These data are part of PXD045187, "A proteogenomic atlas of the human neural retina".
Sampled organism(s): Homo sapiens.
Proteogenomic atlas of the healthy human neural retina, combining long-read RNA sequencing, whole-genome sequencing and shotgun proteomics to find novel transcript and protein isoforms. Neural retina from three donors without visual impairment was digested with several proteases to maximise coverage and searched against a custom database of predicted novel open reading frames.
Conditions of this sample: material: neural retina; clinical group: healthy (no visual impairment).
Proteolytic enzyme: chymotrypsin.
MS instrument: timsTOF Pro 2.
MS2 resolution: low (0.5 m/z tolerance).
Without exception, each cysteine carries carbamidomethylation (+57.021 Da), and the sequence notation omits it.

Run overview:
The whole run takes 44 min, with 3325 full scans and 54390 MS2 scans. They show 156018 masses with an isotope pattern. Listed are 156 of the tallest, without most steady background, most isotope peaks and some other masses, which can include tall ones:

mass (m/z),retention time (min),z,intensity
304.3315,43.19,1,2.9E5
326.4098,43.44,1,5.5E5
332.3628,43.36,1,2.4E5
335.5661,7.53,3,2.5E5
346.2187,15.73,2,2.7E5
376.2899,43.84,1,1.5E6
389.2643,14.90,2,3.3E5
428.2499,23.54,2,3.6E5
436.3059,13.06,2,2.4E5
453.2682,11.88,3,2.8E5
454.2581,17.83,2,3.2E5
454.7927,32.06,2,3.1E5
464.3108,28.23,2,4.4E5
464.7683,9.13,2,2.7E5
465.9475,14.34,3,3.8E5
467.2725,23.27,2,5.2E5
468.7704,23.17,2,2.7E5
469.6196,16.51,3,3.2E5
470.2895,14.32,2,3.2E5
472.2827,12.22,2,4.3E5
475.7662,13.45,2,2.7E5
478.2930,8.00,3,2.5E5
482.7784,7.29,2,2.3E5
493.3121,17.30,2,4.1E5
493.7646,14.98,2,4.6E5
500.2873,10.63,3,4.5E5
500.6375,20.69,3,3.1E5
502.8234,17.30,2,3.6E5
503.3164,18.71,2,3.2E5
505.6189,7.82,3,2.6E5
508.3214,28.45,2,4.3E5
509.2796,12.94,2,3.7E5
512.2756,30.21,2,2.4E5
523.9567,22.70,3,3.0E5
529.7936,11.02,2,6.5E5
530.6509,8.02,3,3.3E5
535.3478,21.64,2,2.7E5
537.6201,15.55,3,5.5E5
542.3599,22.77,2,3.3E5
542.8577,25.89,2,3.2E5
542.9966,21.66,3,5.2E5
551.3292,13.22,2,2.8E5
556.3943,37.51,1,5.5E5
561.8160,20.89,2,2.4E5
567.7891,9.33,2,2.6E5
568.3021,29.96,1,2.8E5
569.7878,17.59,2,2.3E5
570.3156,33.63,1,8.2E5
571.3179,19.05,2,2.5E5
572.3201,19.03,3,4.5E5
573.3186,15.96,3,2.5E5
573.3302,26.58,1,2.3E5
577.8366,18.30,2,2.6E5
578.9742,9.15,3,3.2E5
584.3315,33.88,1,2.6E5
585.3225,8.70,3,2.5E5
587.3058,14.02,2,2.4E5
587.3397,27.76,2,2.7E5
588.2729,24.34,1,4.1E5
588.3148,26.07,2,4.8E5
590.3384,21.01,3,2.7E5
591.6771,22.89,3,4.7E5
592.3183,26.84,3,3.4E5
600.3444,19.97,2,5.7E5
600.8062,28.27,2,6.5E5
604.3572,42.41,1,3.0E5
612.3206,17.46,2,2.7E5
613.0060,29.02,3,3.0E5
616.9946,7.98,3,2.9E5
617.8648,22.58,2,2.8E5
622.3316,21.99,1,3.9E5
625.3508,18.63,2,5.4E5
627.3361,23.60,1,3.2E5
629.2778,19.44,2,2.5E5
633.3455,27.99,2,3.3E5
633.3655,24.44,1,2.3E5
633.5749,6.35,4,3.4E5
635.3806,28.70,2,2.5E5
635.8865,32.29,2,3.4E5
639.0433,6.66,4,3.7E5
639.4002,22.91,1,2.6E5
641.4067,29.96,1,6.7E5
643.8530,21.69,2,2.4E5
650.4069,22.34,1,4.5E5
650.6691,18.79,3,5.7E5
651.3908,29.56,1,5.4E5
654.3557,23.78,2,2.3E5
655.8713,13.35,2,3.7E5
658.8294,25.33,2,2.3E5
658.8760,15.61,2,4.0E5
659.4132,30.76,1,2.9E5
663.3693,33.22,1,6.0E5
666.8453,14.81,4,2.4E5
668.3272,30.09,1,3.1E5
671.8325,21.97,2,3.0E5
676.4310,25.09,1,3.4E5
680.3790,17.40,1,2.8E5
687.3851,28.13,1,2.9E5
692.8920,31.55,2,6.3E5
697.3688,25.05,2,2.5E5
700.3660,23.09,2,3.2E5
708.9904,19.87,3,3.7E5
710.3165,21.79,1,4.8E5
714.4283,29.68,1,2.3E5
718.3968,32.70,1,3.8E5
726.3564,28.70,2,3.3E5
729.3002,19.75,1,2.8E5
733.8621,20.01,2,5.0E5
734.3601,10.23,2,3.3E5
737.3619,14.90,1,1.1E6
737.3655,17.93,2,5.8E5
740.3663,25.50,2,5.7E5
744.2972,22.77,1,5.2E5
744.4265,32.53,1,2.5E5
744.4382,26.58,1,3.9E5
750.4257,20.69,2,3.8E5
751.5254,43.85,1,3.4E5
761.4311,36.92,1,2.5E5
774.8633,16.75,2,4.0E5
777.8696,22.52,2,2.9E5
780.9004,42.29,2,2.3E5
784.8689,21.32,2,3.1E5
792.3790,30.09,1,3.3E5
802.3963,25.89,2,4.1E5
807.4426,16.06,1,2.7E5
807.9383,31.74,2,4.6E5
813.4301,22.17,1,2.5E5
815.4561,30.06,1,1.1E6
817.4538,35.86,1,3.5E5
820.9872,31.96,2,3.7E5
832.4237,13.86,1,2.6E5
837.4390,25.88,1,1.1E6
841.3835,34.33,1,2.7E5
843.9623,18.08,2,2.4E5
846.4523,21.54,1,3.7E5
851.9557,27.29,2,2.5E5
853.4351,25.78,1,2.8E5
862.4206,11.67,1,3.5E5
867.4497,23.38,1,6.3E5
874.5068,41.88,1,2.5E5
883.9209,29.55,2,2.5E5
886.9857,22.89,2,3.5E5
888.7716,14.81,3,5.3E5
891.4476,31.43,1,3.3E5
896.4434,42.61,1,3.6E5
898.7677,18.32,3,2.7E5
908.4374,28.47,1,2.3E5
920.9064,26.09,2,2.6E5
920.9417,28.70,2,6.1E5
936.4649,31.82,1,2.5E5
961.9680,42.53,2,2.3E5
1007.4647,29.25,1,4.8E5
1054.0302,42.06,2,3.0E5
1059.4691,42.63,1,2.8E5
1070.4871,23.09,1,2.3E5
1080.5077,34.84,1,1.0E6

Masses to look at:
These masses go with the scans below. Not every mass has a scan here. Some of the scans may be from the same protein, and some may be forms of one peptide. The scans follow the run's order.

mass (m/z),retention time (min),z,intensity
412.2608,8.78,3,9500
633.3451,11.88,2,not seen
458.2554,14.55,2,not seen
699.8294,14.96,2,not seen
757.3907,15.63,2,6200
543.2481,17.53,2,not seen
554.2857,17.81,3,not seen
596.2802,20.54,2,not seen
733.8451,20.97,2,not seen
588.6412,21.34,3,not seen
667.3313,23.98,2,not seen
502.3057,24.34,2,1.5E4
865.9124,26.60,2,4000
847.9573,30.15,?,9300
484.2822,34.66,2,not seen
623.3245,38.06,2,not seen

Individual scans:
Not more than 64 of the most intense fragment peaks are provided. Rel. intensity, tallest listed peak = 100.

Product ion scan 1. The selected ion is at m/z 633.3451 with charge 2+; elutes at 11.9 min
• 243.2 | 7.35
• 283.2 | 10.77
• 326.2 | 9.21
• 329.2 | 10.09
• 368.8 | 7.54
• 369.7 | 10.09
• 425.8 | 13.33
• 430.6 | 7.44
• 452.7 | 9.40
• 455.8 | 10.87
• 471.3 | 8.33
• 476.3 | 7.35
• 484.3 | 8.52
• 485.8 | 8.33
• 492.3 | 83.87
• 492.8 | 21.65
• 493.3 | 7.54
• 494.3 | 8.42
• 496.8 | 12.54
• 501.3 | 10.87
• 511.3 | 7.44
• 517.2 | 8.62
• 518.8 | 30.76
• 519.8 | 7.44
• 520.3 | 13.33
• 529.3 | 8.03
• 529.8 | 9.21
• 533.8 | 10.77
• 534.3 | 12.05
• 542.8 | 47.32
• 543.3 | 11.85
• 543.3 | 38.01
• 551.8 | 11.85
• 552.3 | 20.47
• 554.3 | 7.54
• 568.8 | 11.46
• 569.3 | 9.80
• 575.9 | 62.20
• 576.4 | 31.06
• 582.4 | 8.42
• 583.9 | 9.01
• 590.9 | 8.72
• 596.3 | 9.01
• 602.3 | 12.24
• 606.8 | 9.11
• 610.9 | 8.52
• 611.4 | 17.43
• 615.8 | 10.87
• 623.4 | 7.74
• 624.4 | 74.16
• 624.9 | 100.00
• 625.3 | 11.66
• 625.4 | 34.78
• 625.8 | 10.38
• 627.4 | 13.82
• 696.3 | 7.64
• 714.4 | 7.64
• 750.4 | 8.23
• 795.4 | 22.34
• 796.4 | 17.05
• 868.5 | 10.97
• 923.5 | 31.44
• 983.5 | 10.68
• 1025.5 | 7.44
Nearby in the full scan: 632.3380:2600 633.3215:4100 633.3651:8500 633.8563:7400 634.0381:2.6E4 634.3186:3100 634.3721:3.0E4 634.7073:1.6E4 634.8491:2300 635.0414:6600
Peak labels: [(283.2, "y2"), (511.3, "y4"), (795.4, "y6"), (923.5, "y7"), (518.8, "y8++"), (575.9, "y9++"), (471.3, "b4"), (627.4, "b5"), (868.5, "b7"), (983.5, "b8"), (492.3, "b8++"), (542.8, "b9++"), (326.2, "b3-NH3"), (624.4, "precursor-H2O++")]
Possible identities:
#1 DNIKRKLDTY 0.99

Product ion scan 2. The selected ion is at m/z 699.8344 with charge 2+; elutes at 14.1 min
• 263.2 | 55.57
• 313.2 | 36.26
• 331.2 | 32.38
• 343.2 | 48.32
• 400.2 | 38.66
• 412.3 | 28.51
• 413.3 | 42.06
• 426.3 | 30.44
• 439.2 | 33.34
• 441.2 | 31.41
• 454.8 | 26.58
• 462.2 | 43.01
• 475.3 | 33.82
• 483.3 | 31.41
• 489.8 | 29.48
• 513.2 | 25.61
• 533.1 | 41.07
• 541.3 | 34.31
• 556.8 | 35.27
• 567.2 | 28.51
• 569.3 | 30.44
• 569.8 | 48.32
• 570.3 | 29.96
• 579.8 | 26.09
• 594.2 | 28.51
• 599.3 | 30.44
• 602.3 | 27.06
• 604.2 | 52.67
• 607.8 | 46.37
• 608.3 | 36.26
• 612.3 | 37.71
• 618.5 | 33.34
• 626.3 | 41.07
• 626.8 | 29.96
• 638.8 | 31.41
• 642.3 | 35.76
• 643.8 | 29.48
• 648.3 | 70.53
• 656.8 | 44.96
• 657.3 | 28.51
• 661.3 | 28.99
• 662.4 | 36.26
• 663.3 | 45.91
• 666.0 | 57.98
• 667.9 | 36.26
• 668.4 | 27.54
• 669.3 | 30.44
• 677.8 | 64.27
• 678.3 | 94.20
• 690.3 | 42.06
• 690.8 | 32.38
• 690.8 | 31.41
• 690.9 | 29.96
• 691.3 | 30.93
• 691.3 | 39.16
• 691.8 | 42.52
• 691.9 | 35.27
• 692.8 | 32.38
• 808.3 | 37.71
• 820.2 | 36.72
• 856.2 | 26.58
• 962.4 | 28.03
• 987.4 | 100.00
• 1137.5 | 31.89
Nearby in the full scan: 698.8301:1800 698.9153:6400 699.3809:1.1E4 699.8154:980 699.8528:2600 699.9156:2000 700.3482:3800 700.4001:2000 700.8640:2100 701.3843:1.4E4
Peak labels: [(263.2, "y2"), (400.2, "y3"), (599.3, "y5"), (987.4, "y9"), (607.8, "y11++"), (313.2, "b3"), (412.3, "b4"), (690.8, "precursor-H2O++")]
Possible identities:
#1 SPQVSEDGKAHPF 0.99

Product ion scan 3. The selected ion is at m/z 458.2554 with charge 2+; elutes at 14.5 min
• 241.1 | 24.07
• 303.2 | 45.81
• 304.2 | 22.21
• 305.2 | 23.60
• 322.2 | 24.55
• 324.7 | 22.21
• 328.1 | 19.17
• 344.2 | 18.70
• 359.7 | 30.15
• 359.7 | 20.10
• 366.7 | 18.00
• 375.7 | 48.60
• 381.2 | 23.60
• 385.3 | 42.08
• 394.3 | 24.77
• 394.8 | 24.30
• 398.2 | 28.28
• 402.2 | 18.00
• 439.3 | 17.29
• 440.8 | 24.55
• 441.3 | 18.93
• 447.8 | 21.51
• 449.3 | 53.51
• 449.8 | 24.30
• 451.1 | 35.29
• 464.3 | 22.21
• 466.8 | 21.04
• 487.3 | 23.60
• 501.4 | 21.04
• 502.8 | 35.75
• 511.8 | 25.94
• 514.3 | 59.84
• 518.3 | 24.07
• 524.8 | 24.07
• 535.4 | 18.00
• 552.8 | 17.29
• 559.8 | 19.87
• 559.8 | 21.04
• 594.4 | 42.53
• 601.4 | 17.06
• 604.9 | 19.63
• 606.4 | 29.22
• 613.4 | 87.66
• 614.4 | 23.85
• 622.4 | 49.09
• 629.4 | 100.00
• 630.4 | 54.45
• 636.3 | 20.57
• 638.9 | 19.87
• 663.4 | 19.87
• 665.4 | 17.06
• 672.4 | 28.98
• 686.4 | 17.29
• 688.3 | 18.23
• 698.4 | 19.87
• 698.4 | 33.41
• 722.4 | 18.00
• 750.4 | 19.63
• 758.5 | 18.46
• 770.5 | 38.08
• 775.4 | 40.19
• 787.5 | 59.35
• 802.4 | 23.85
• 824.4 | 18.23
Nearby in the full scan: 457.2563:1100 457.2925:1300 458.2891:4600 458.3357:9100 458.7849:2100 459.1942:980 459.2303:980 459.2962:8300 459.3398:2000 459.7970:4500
Peak labels: [(303.2, "y2"), (402.2, "y3"), (501.4, "y4"), (629.4, "y5"), (787.5, "y7"), (394.3, "y7++"), (514.3, "b6"), (613.4, "b7"), (750.4, "b8"), (375.7, "b8++"), (398.2, "b5-NH3"), (449.3, "precursor-H2O++"), (614.4, "b7 M+1"), (630.4, "y5 M+1")]
Possible identities:
#1 GASAKVVHF 0.99

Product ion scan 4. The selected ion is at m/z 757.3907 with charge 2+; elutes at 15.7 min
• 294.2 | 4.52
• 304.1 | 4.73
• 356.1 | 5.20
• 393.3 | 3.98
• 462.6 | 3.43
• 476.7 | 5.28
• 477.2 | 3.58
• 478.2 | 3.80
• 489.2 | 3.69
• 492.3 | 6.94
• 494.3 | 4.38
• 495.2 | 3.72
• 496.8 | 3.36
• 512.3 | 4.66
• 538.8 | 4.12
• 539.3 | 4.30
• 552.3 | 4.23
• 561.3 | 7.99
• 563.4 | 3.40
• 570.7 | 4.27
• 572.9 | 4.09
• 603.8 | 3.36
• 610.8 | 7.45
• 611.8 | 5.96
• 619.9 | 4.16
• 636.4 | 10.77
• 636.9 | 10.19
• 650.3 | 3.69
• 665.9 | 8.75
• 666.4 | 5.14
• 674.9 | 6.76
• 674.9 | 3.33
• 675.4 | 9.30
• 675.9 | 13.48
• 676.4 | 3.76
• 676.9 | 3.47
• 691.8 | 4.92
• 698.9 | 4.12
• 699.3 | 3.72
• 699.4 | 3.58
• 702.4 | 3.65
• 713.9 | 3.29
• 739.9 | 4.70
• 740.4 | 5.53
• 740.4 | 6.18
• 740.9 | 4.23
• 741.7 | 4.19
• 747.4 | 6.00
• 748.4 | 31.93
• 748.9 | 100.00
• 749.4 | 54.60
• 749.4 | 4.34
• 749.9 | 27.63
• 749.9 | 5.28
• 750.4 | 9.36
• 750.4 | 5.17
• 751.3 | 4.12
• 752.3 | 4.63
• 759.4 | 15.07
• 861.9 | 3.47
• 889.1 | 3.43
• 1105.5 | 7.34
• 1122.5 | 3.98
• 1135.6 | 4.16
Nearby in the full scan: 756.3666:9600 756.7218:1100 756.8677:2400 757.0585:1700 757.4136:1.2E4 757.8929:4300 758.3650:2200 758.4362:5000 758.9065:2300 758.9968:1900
Peak labels: [(294.2, "y2"), (393.3, "y3"), (492.3, "y4"), (563.4, "y5"), (636.4, "y12++"), (752.3, "b7"), (477.2, "b4-H2O"), (478.2, "b4-NH3"), (665.9, "b13-H2O++"), (748.4, "precursor-H2O++")]
Possible identities:
#1 QNHDAADKAAVVKF 0.99

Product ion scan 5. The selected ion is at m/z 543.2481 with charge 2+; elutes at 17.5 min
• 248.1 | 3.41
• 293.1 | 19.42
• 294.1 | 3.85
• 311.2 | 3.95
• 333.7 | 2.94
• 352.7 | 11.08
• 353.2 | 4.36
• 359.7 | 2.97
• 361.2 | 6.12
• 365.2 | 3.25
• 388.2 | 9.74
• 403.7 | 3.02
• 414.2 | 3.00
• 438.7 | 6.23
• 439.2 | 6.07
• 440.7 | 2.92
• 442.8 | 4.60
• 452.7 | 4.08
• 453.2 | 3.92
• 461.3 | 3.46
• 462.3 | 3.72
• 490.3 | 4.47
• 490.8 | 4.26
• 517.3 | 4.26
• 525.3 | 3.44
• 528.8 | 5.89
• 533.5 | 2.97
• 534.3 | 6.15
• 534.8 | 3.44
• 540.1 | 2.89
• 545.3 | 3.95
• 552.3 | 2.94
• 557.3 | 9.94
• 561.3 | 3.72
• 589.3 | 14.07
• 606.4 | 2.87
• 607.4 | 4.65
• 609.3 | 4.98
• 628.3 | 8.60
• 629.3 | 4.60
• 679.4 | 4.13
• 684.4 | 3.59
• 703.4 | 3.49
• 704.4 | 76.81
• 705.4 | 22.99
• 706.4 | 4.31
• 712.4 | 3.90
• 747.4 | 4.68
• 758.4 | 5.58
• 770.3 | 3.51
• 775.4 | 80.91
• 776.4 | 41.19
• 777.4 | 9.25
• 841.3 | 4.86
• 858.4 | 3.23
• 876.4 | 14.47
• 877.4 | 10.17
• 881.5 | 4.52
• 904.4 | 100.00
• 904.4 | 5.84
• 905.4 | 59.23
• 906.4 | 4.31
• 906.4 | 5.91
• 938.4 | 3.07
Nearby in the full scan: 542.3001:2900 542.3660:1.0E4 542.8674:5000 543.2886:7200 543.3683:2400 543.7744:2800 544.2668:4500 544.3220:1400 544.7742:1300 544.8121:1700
Peak labels: [(311.2, "y2"), (881.5, "y7"), (938.4, "y8"), (361.2, "b3"), (490.3, "b4"), (589.3, "b5"), (704.4, "b6"), (352.7, "b6++"), (775.4, "b7"), (388.2, "b7++"), (904.4, "b8"), (293.1, "y2-H2O"), (758.4, "b7-NH3"), (462.3, "a4"), (561.3, "a5"), (747.4, "a7"), (876.4, "a8"), (705.4, "b6 M+1"), (776.4, "b7 M+1")]
Possible identities:
#1 FGREVDAEY 0.99

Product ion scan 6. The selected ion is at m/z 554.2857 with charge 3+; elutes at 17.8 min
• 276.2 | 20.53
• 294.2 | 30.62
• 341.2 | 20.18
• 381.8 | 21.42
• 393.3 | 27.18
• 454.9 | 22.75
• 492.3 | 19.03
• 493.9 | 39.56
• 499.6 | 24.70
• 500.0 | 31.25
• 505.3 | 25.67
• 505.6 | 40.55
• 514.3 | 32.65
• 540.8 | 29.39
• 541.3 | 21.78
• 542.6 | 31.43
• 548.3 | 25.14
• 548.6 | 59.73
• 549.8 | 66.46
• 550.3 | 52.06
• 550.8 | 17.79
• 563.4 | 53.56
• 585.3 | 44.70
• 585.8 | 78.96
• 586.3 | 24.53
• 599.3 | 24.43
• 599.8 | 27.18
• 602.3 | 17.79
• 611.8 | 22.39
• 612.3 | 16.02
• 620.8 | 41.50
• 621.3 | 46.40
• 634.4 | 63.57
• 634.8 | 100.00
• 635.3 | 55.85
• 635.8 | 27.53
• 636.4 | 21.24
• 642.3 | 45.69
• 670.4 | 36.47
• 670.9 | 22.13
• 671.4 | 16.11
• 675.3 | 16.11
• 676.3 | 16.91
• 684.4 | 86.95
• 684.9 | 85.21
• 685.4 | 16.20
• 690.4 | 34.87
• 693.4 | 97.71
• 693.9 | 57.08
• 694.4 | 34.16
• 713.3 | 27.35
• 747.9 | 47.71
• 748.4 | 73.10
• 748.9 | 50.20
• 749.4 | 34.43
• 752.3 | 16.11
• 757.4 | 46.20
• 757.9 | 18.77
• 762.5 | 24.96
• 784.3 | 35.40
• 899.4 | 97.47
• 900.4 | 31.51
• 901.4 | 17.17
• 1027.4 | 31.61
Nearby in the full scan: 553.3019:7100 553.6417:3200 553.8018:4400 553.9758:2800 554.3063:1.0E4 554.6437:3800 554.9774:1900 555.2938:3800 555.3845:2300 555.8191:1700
Compared with scan 4, this peptide measures about 147.07 Da heavier. Recurring here: scan 4's y2, y3, y4 and y5. Shifted by that mass: scan 4's b7 to 899.4 (b8 here).
Peak labels: [(294.2, "y2"), (393.3, "y3"), (492.3, "y4"), (563.4, "y5"), (634.4, "y6"), (762.5, "y7"), (381.8, "y7++"), (693.4, "y13++"), (757.4, "y14++"), (276.2, "b2"), (642.3, "b5"), (713.3, "b6"), (784.3, "b7"), (899.4, "b8"), (1027.4, "b9"), (514.3, "b9++"), (549.8, "b10++"), (585.3, "b11++"), (634.8, "b12++"), (684.4, "b13++"), (748.4, "b14++"), (540.8, "b10-H2O++"), (675.3, "b13-H2O++"), (505.3, "b9-H2O++ or y14+++"), (548.6, "precursor-H2O+++"), (900.4, "b8 M+1")]
Possible identities:
#1 FQNHDAADKAAVVKF 0.99

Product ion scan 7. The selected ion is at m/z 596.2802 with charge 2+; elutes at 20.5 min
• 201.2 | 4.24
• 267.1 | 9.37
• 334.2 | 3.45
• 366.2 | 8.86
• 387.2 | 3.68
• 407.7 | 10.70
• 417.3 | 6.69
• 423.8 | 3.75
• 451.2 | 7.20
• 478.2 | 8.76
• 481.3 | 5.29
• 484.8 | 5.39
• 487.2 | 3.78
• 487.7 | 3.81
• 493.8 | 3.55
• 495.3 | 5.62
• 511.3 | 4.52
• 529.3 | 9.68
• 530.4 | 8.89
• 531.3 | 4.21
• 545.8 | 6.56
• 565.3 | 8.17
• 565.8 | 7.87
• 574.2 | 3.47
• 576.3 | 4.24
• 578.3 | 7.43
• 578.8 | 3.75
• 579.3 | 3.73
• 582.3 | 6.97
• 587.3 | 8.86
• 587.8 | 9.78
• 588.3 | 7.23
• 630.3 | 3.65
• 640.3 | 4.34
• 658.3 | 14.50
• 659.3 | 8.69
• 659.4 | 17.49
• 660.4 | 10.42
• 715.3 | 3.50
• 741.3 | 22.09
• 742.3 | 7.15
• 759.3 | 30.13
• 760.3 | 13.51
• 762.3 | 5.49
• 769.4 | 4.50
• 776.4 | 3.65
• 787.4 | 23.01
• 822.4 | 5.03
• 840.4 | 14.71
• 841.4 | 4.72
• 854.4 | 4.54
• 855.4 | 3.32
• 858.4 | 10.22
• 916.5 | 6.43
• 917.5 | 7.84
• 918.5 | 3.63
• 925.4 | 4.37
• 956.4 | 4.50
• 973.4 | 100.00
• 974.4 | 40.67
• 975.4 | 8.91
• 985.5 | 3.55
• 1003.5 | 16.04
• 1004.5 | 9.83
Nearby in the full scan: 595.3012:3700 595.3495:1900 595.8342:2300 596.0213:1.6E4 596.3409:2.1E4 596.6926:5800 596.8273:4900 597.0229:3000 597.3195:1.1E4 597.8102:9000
Peak labels: [(334.2, "y3"), (925.4, "y8"), (267.1, "b2"), (366.2, "b3"), (529.3, "b4"), (658.3, "b5"), (759.3, "b6"), (858.4, "b7"), (973.4, "b8"), (201.2, "y2-H2O"), (511.3, "b4-H2O"), (640.3, "b5-H2O"), (741.3, "b6-H2O"), (840.4, "b7-H2O"), (630.3, "a5"), (587.3, "precursor-H2O++"), (742.3, "b6-H2O M+1"), (760.3, "b6 M+1"), (841.4, "b7-H2O M+1"), (974.4, "b8 M+1")]
Possible identities:
#1 EHVYETVDIS 0.99

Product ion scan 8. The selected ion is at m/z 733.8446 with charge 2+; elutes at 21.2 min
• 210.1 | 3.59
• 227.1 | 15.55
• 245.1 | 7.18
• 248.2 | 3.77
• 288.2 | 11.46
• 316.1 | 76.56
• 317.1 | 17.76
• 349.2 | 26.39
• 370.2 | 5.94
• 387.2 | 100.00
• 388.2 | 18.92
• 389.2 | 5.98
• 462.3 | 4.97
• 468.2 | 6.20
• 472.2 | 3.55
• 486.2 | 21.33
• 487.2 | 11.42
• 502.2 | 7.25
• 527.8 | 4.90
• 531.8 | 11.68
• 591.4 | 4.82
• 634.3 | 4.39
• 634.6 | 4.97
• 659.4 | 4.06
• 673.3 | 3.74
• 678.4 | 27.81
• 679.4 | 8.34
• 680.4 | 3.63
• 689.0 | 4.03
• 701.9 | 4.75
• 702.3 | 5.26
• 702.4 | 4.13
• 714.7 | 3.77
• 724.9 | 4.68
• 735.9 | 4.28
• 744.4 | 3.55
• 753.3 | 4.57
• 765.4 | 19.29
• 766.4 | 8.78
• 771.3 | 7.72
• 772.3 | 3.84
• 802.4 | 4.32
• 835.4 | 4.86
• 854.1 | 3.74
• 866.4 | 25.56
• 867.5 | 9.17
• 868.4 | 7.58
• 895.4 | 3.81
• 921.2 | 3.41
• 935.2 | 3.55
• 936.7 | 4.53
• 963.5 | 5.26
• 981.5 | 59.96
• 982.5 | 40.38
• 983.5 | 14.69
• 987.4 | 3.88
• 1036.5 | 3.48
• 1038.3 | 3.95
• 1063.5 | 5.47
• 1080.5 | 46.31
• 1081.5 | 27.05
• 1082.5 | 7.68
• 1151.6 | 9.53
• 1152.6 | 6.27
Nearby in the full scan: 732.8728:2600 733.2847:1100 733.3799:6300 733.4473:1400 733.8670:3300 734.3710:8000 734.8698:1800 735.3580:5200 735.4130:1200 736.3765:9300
Peak labels: [(678.4, "y7"), (765.4, "y8"), (866.4, "y9"), (981.5, "y10"), (1080.5, "y11"), (387.2, "b4"), (486.2, "b5"), (702.3, "b7"), (987.4, "b10"), (462.3, "y5-H2O"), (963.5, "y10-H2O"), (468.2, "b5-H2O"), (771.3, "b8-H2O"), (724.9, "precursor-H2O++"), (388.2, "b4 M+1"), (679.4, "y7 M+1"), (766.4, "y8 M+1"), (772.3, "b8-H2O M+1"), (867.5, "y9 M+1"), (982.5, "y10 M+1"), (1081.5, "y11 M+1")]
Possible identities:
#1 STTPVDTSTPATTST 0.90

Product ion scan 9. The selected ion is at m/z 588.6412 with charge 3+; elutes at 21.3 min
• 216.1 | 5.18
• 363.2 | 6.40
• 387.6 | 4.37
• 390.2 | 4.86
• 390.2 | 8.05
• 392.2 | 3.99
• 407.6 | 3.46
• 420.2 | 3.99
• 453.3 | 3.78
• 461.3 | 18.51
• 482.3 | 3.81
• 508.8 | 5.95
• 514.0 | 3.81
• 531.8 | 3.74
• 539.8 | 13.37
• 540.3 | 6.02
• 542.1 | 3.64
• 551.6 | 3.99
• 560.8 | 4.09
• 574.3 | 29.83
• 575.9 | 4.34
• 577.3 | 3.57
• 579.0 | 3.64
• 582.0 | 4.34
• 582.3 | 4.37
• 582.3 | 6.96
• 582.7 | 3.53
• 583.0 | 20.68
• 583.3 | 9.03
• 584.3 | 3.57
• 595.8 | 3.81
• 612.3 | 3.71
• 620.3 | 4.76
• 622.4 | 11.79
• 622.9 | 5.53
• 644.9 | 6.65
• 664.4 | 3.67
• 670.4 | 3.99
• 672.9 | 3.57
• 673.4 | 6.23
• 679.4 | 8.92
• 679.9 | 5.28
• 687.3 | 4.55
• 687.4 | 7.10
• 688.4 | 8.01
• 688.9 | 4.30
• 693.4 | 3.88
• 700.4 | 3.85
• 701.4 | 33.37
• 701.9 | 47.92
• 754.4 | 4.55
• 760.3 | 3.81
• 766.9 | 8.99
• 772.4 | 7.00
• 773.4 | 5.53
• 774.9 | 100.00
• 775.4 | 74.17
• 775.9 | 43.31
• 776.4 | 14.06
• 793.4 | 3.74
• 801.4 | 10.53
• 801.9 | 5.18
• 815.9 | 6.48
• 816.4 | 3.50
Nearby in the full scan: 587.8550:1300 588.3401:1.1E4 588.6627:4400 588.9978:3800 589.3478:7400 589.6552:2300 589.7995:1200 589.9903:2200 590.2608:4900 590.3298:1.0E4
Peak labels: [(390.2, "y3"), (461.3, "y4"), (574.3, "y5"), (687.4, "y6"), (816.4, "y7"), (622.4, "y11++"), (672.9, "y12++"), (701.4, "y13++"), (774.9, "y14++"), (216.1, "b2"), (363.2, "b3"), (420.2, "b4"), (620.3, "b6"), (595.8, "b11++"), (670.4, "y6-NH3"), (583.0, "precursor-H2O+++")]
Possible identities:
#1 SQFGTVEKAEIIADKQ 0.99

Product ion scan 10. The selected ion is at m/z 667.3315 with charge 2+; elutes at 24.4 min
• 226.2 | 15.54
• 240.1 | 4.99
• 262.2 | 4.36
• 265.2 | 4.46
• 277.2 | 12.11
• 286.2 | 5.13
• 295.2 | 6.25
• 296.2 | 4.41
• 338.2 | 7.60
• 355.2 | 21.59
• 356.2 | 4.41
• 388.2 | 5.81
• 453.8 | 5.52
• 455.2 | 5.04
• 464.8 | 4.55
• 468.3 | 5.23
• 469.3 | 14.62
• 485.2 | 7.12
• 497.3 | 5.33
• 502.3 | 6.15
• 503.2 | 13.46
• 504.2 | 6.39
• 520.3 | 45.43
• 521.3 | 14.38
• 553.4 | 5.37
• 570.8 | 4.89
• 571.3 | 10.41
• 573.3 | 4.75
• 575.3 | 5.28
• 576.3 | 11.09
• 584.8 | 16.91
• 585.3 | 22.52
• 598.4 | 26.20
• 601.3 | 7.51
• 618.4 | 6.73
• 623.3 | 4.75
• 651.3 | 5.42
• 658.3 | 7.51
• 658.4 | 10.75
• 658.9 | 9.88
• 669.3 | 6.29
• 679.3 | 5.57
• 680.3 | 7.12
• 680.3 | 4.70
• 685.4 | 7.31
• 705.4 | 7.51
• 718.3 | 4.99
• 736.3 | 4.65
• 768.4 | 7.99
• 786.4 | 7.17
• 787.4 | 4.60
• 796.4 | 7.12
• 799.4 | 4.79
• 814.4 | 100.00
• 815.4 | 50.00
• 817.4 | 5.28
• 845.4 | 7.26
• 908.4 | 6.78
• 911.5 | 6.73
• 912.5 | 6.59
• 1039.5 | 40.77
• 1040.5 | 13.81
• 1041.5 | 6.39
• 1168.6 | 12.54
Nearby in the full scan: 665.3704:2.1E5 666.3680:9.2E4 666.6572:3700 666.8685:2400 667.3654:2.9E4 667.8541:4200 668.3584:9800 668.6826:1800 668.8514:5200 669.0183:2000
Peak labels: [(295.2, "y2"), (520.3, "y4"), (736.3, "y6"), (356.2, "b3"), (469.3, "b4"), (598.4, "b5"), (685.4, "b6"), (814.4, "b7"), (911.5, "b8"), (1039.5, "b9"), (1168.6, "b10"), (584.8, "b10++"), (277.2, "y2-H2O"), (502.3, "y4-H2O"), (503.2, "y4-NH3"), (718.3, "y6-H2O"), (338.2, "b3-H2O"), (796.4, "b7-H2O"), (786.4, "a7"), (658.4, "precursor-H2O++"), (521.3, "y4 M+1"), (815.4, "b7 M+1"), (1040.5, "b9 M+1")]
Possible identities:
#1 KINLESEPQEF 0.99

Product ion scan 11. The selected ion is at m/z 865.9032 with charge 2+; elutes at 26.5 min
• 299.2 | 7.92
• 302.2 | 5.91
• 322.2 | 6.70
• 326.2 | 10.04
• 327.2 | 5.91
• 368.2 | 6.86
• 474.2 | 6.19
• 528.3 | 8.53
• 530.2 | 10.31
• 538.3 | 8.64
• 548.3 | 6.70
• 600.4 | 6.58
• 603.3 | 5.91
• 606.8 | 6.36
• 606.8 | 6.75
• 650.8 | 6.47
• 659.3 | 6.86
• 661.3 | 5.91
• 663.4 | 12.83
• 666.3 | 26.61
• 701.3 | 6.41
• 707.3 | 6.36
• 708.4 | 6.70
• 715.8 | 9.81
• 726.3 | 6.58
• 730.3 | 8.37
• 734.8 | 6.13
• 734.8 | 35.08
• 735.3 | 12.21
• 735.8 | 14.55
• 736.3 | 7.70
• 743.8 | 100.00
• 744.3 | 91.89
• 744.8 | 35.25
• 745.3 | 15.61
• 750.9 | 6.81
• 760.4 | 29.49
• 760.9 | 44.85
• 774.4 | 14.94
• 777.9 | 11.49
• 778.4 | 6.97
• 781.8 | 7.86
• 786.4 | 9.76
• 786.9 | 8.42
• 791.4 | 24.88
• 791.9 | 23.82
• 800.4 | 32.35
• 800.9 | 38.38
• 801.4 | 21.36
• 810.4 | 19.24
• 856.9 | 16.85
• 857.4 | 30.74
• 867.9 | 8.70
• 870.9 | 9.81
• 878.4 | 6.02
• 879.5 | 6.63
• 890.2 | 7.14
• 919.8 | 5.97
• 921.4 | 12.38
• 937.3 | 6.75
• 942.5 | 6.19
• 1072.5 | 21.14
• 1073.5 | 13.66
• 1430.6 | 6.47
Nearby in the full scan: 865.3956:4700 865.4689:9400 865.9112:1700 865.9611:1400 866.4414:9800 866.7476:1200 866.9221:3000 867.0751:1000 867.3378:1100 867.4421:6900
Peak labels: [(302.2, "y3"), (659.3, "y7"), (774.4, "y8"), (921.4, "y9"), (322.2, "b3"), (538.3, "b5"), (666.3, "b6"), (810.4, "b8"), (1072.5, "b10"), (743.8, "b15++"), (800.4, "b16++"), (528.3, "y5-NH3"), (734.8, "b15-H2O++"), (856.9, "precursor-H2O++"), (1073.5, "b10 M+1")]
Possible identities:
#1 HLASEQGSFDGGDQGIL 0.99

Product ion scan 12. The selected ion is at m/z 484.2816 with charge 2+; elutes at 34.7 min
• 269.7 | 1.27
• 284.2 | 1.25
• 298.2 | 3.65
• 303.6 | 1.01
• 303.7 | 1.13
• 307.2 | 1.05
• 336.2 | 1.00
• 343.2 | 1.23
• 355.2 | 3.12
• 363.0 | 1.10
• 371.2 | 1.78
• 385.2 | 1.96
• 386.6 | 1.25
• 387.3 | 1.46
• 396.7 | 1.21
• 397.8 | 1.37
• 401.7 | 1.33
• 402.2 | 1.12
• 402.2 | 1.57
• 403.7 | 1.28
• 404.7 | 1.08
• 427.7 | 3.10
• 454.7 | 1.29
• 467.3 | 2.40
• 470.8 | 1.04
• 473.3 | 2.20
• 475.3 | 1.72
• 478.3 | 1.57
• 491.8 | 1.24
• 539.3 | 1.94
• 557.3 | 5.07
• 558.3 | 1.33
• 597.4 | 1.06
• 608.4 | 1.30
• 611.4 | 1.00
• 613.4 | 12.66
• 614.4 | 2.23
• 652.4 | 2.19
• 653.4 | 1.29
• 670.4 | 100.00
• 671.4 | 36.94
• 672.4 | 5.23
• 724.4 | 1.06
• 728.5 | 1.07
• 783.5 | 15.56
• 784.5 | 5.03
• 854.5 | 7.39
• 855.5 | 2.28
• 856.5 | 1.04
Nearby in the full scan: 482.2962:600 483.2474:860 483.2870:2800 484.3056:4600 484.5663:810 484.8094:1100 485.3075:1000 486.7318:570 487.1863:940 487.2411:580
Peak labels: [(613.4, "y5"), (670.4, "y6"), (783.5, "y7"), (854.5, "y8"), (427.7, "y8++"), (298.2, "b3"), (355.2, "b4"), (467.3, "y4-NH3"), (614.4, "y5 M+1"), (671.4, "y6 M+1"), (784.5, "y7 M+1"), (855.5, "y8 M+1")]
Possible identities:
#1 (ac)-AALGEPVRL 0.95

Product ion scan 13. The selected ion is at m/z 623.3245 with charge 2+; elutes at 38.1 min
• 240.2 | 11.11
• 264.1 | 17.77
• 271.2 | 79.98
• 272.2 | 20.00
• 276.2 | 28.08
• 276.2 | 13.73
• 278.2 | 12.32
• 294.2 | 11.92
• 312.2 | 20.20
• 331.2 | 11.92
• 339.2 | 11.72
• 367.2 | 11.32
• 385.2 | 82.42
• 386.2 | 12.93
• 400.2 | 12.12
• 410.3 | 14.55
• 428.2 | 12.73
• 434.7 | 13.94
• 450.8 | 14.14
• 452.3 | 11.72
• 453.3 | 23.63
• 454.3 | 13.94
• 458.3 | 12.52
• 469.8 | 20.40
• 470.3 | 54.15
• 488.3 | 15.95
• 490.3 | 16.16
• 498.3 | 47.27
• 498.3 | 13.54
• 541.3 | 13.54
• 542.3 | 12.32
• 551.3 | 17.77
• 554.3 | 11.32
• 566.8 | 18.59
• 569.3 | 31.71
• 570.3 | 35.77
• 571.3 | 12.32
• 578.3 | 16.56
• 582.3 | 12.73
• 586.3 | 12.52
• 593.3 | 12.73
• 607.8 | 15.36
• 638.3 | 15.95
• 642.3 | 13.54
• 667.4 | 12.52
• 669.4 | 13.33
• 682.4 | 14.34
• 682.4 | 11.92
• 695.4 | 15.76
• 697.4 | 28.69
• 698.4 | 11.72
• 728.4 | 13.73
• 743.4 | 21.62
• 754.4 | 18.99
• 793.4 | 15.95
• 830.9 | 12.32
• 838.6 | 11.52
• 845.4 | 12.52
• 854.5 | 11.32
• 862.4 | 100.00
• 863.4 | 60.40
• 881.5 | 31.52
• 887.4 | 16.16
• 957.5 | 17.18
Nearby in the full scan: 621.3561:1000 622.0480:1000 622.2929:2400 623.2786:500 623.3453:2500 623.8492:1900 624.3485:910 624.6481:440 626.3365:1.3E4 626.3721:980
Peak labels: [(294.2, "y2"), (593.3, "y5"), (862.4, "y8"), (271.2, "b3"), (582.3, "b6"), (881.5, "b9"), (276.2, "y2-H2O"), (367.2, "b4-NH3"), (453.3, "a5"), (863.4, "y8 M+1")]
Possible identities:
#1 GNVLPTADIAQF 0.70

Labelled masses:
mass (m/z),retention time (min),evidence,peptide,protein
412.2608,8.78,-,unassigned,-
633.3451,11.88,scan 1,DNIKRKLDTY,GYG1
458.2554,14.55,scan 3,GASAKVVHF,GYG1
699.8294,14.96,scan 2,SPQVSEDGKAHPF,PDLIM3 (or a close relative)
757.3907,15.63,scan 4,QNHDAADKAAVVKF,HNRNPA0
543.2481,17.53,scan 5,FGREVDAEY,ARFGAP2
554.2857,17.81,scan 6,FQNHDAADKAAVVKF,HNRNPA0
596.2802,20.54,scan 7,EHVYETVDIS,LIN7C
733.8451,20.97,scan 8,STTPVDTSTPATTST,-
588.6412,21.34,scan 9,SQFGTVEKAEIIADKQ,HNRNPA0
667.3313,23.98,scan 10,KINLESEPQEF,PDLIM3 (or a close relative)
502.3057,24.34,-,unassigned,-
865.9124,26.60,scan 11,HLASEQGSFDGGDQGIL,GYG1
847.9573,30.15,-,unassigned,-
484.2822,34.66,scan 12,(ac)-AALGEPVRL,LIN7C
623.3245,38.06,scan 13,GNVLPTADIAQF (uncertain),"ARFGAP2, if the peptide is right"

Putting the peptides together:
- Scans 1, 3 and 11: 3 peptides of Glycogenin-1 (GYG1, P46976). These scans cover residues 151-167, 205-213 and 339-348 of its 350 residues.
- Scans 2 and 10: 2 peptides of Isoform 2 of PDZ and LIM domain protein 3 (PDLIM3, Q53GG5-2). These scans cover residues 89-112 of its 316 residues. Each could also come from a close relative.
- Scans 4, 6 and 9: 3 peptides of Heterogeneous nuclear ribonucleoprotein A0 (HNRNPA0, Q13151). These scans cover residues 119-134 and 146-160 of its 305 residues.
- Scans 7 and 12: 2 peptides of Protein lin-7 homolog C (LIN7C, Q9NUP9). These scans cover residues 2-10 and 55-64 of its 197 residues.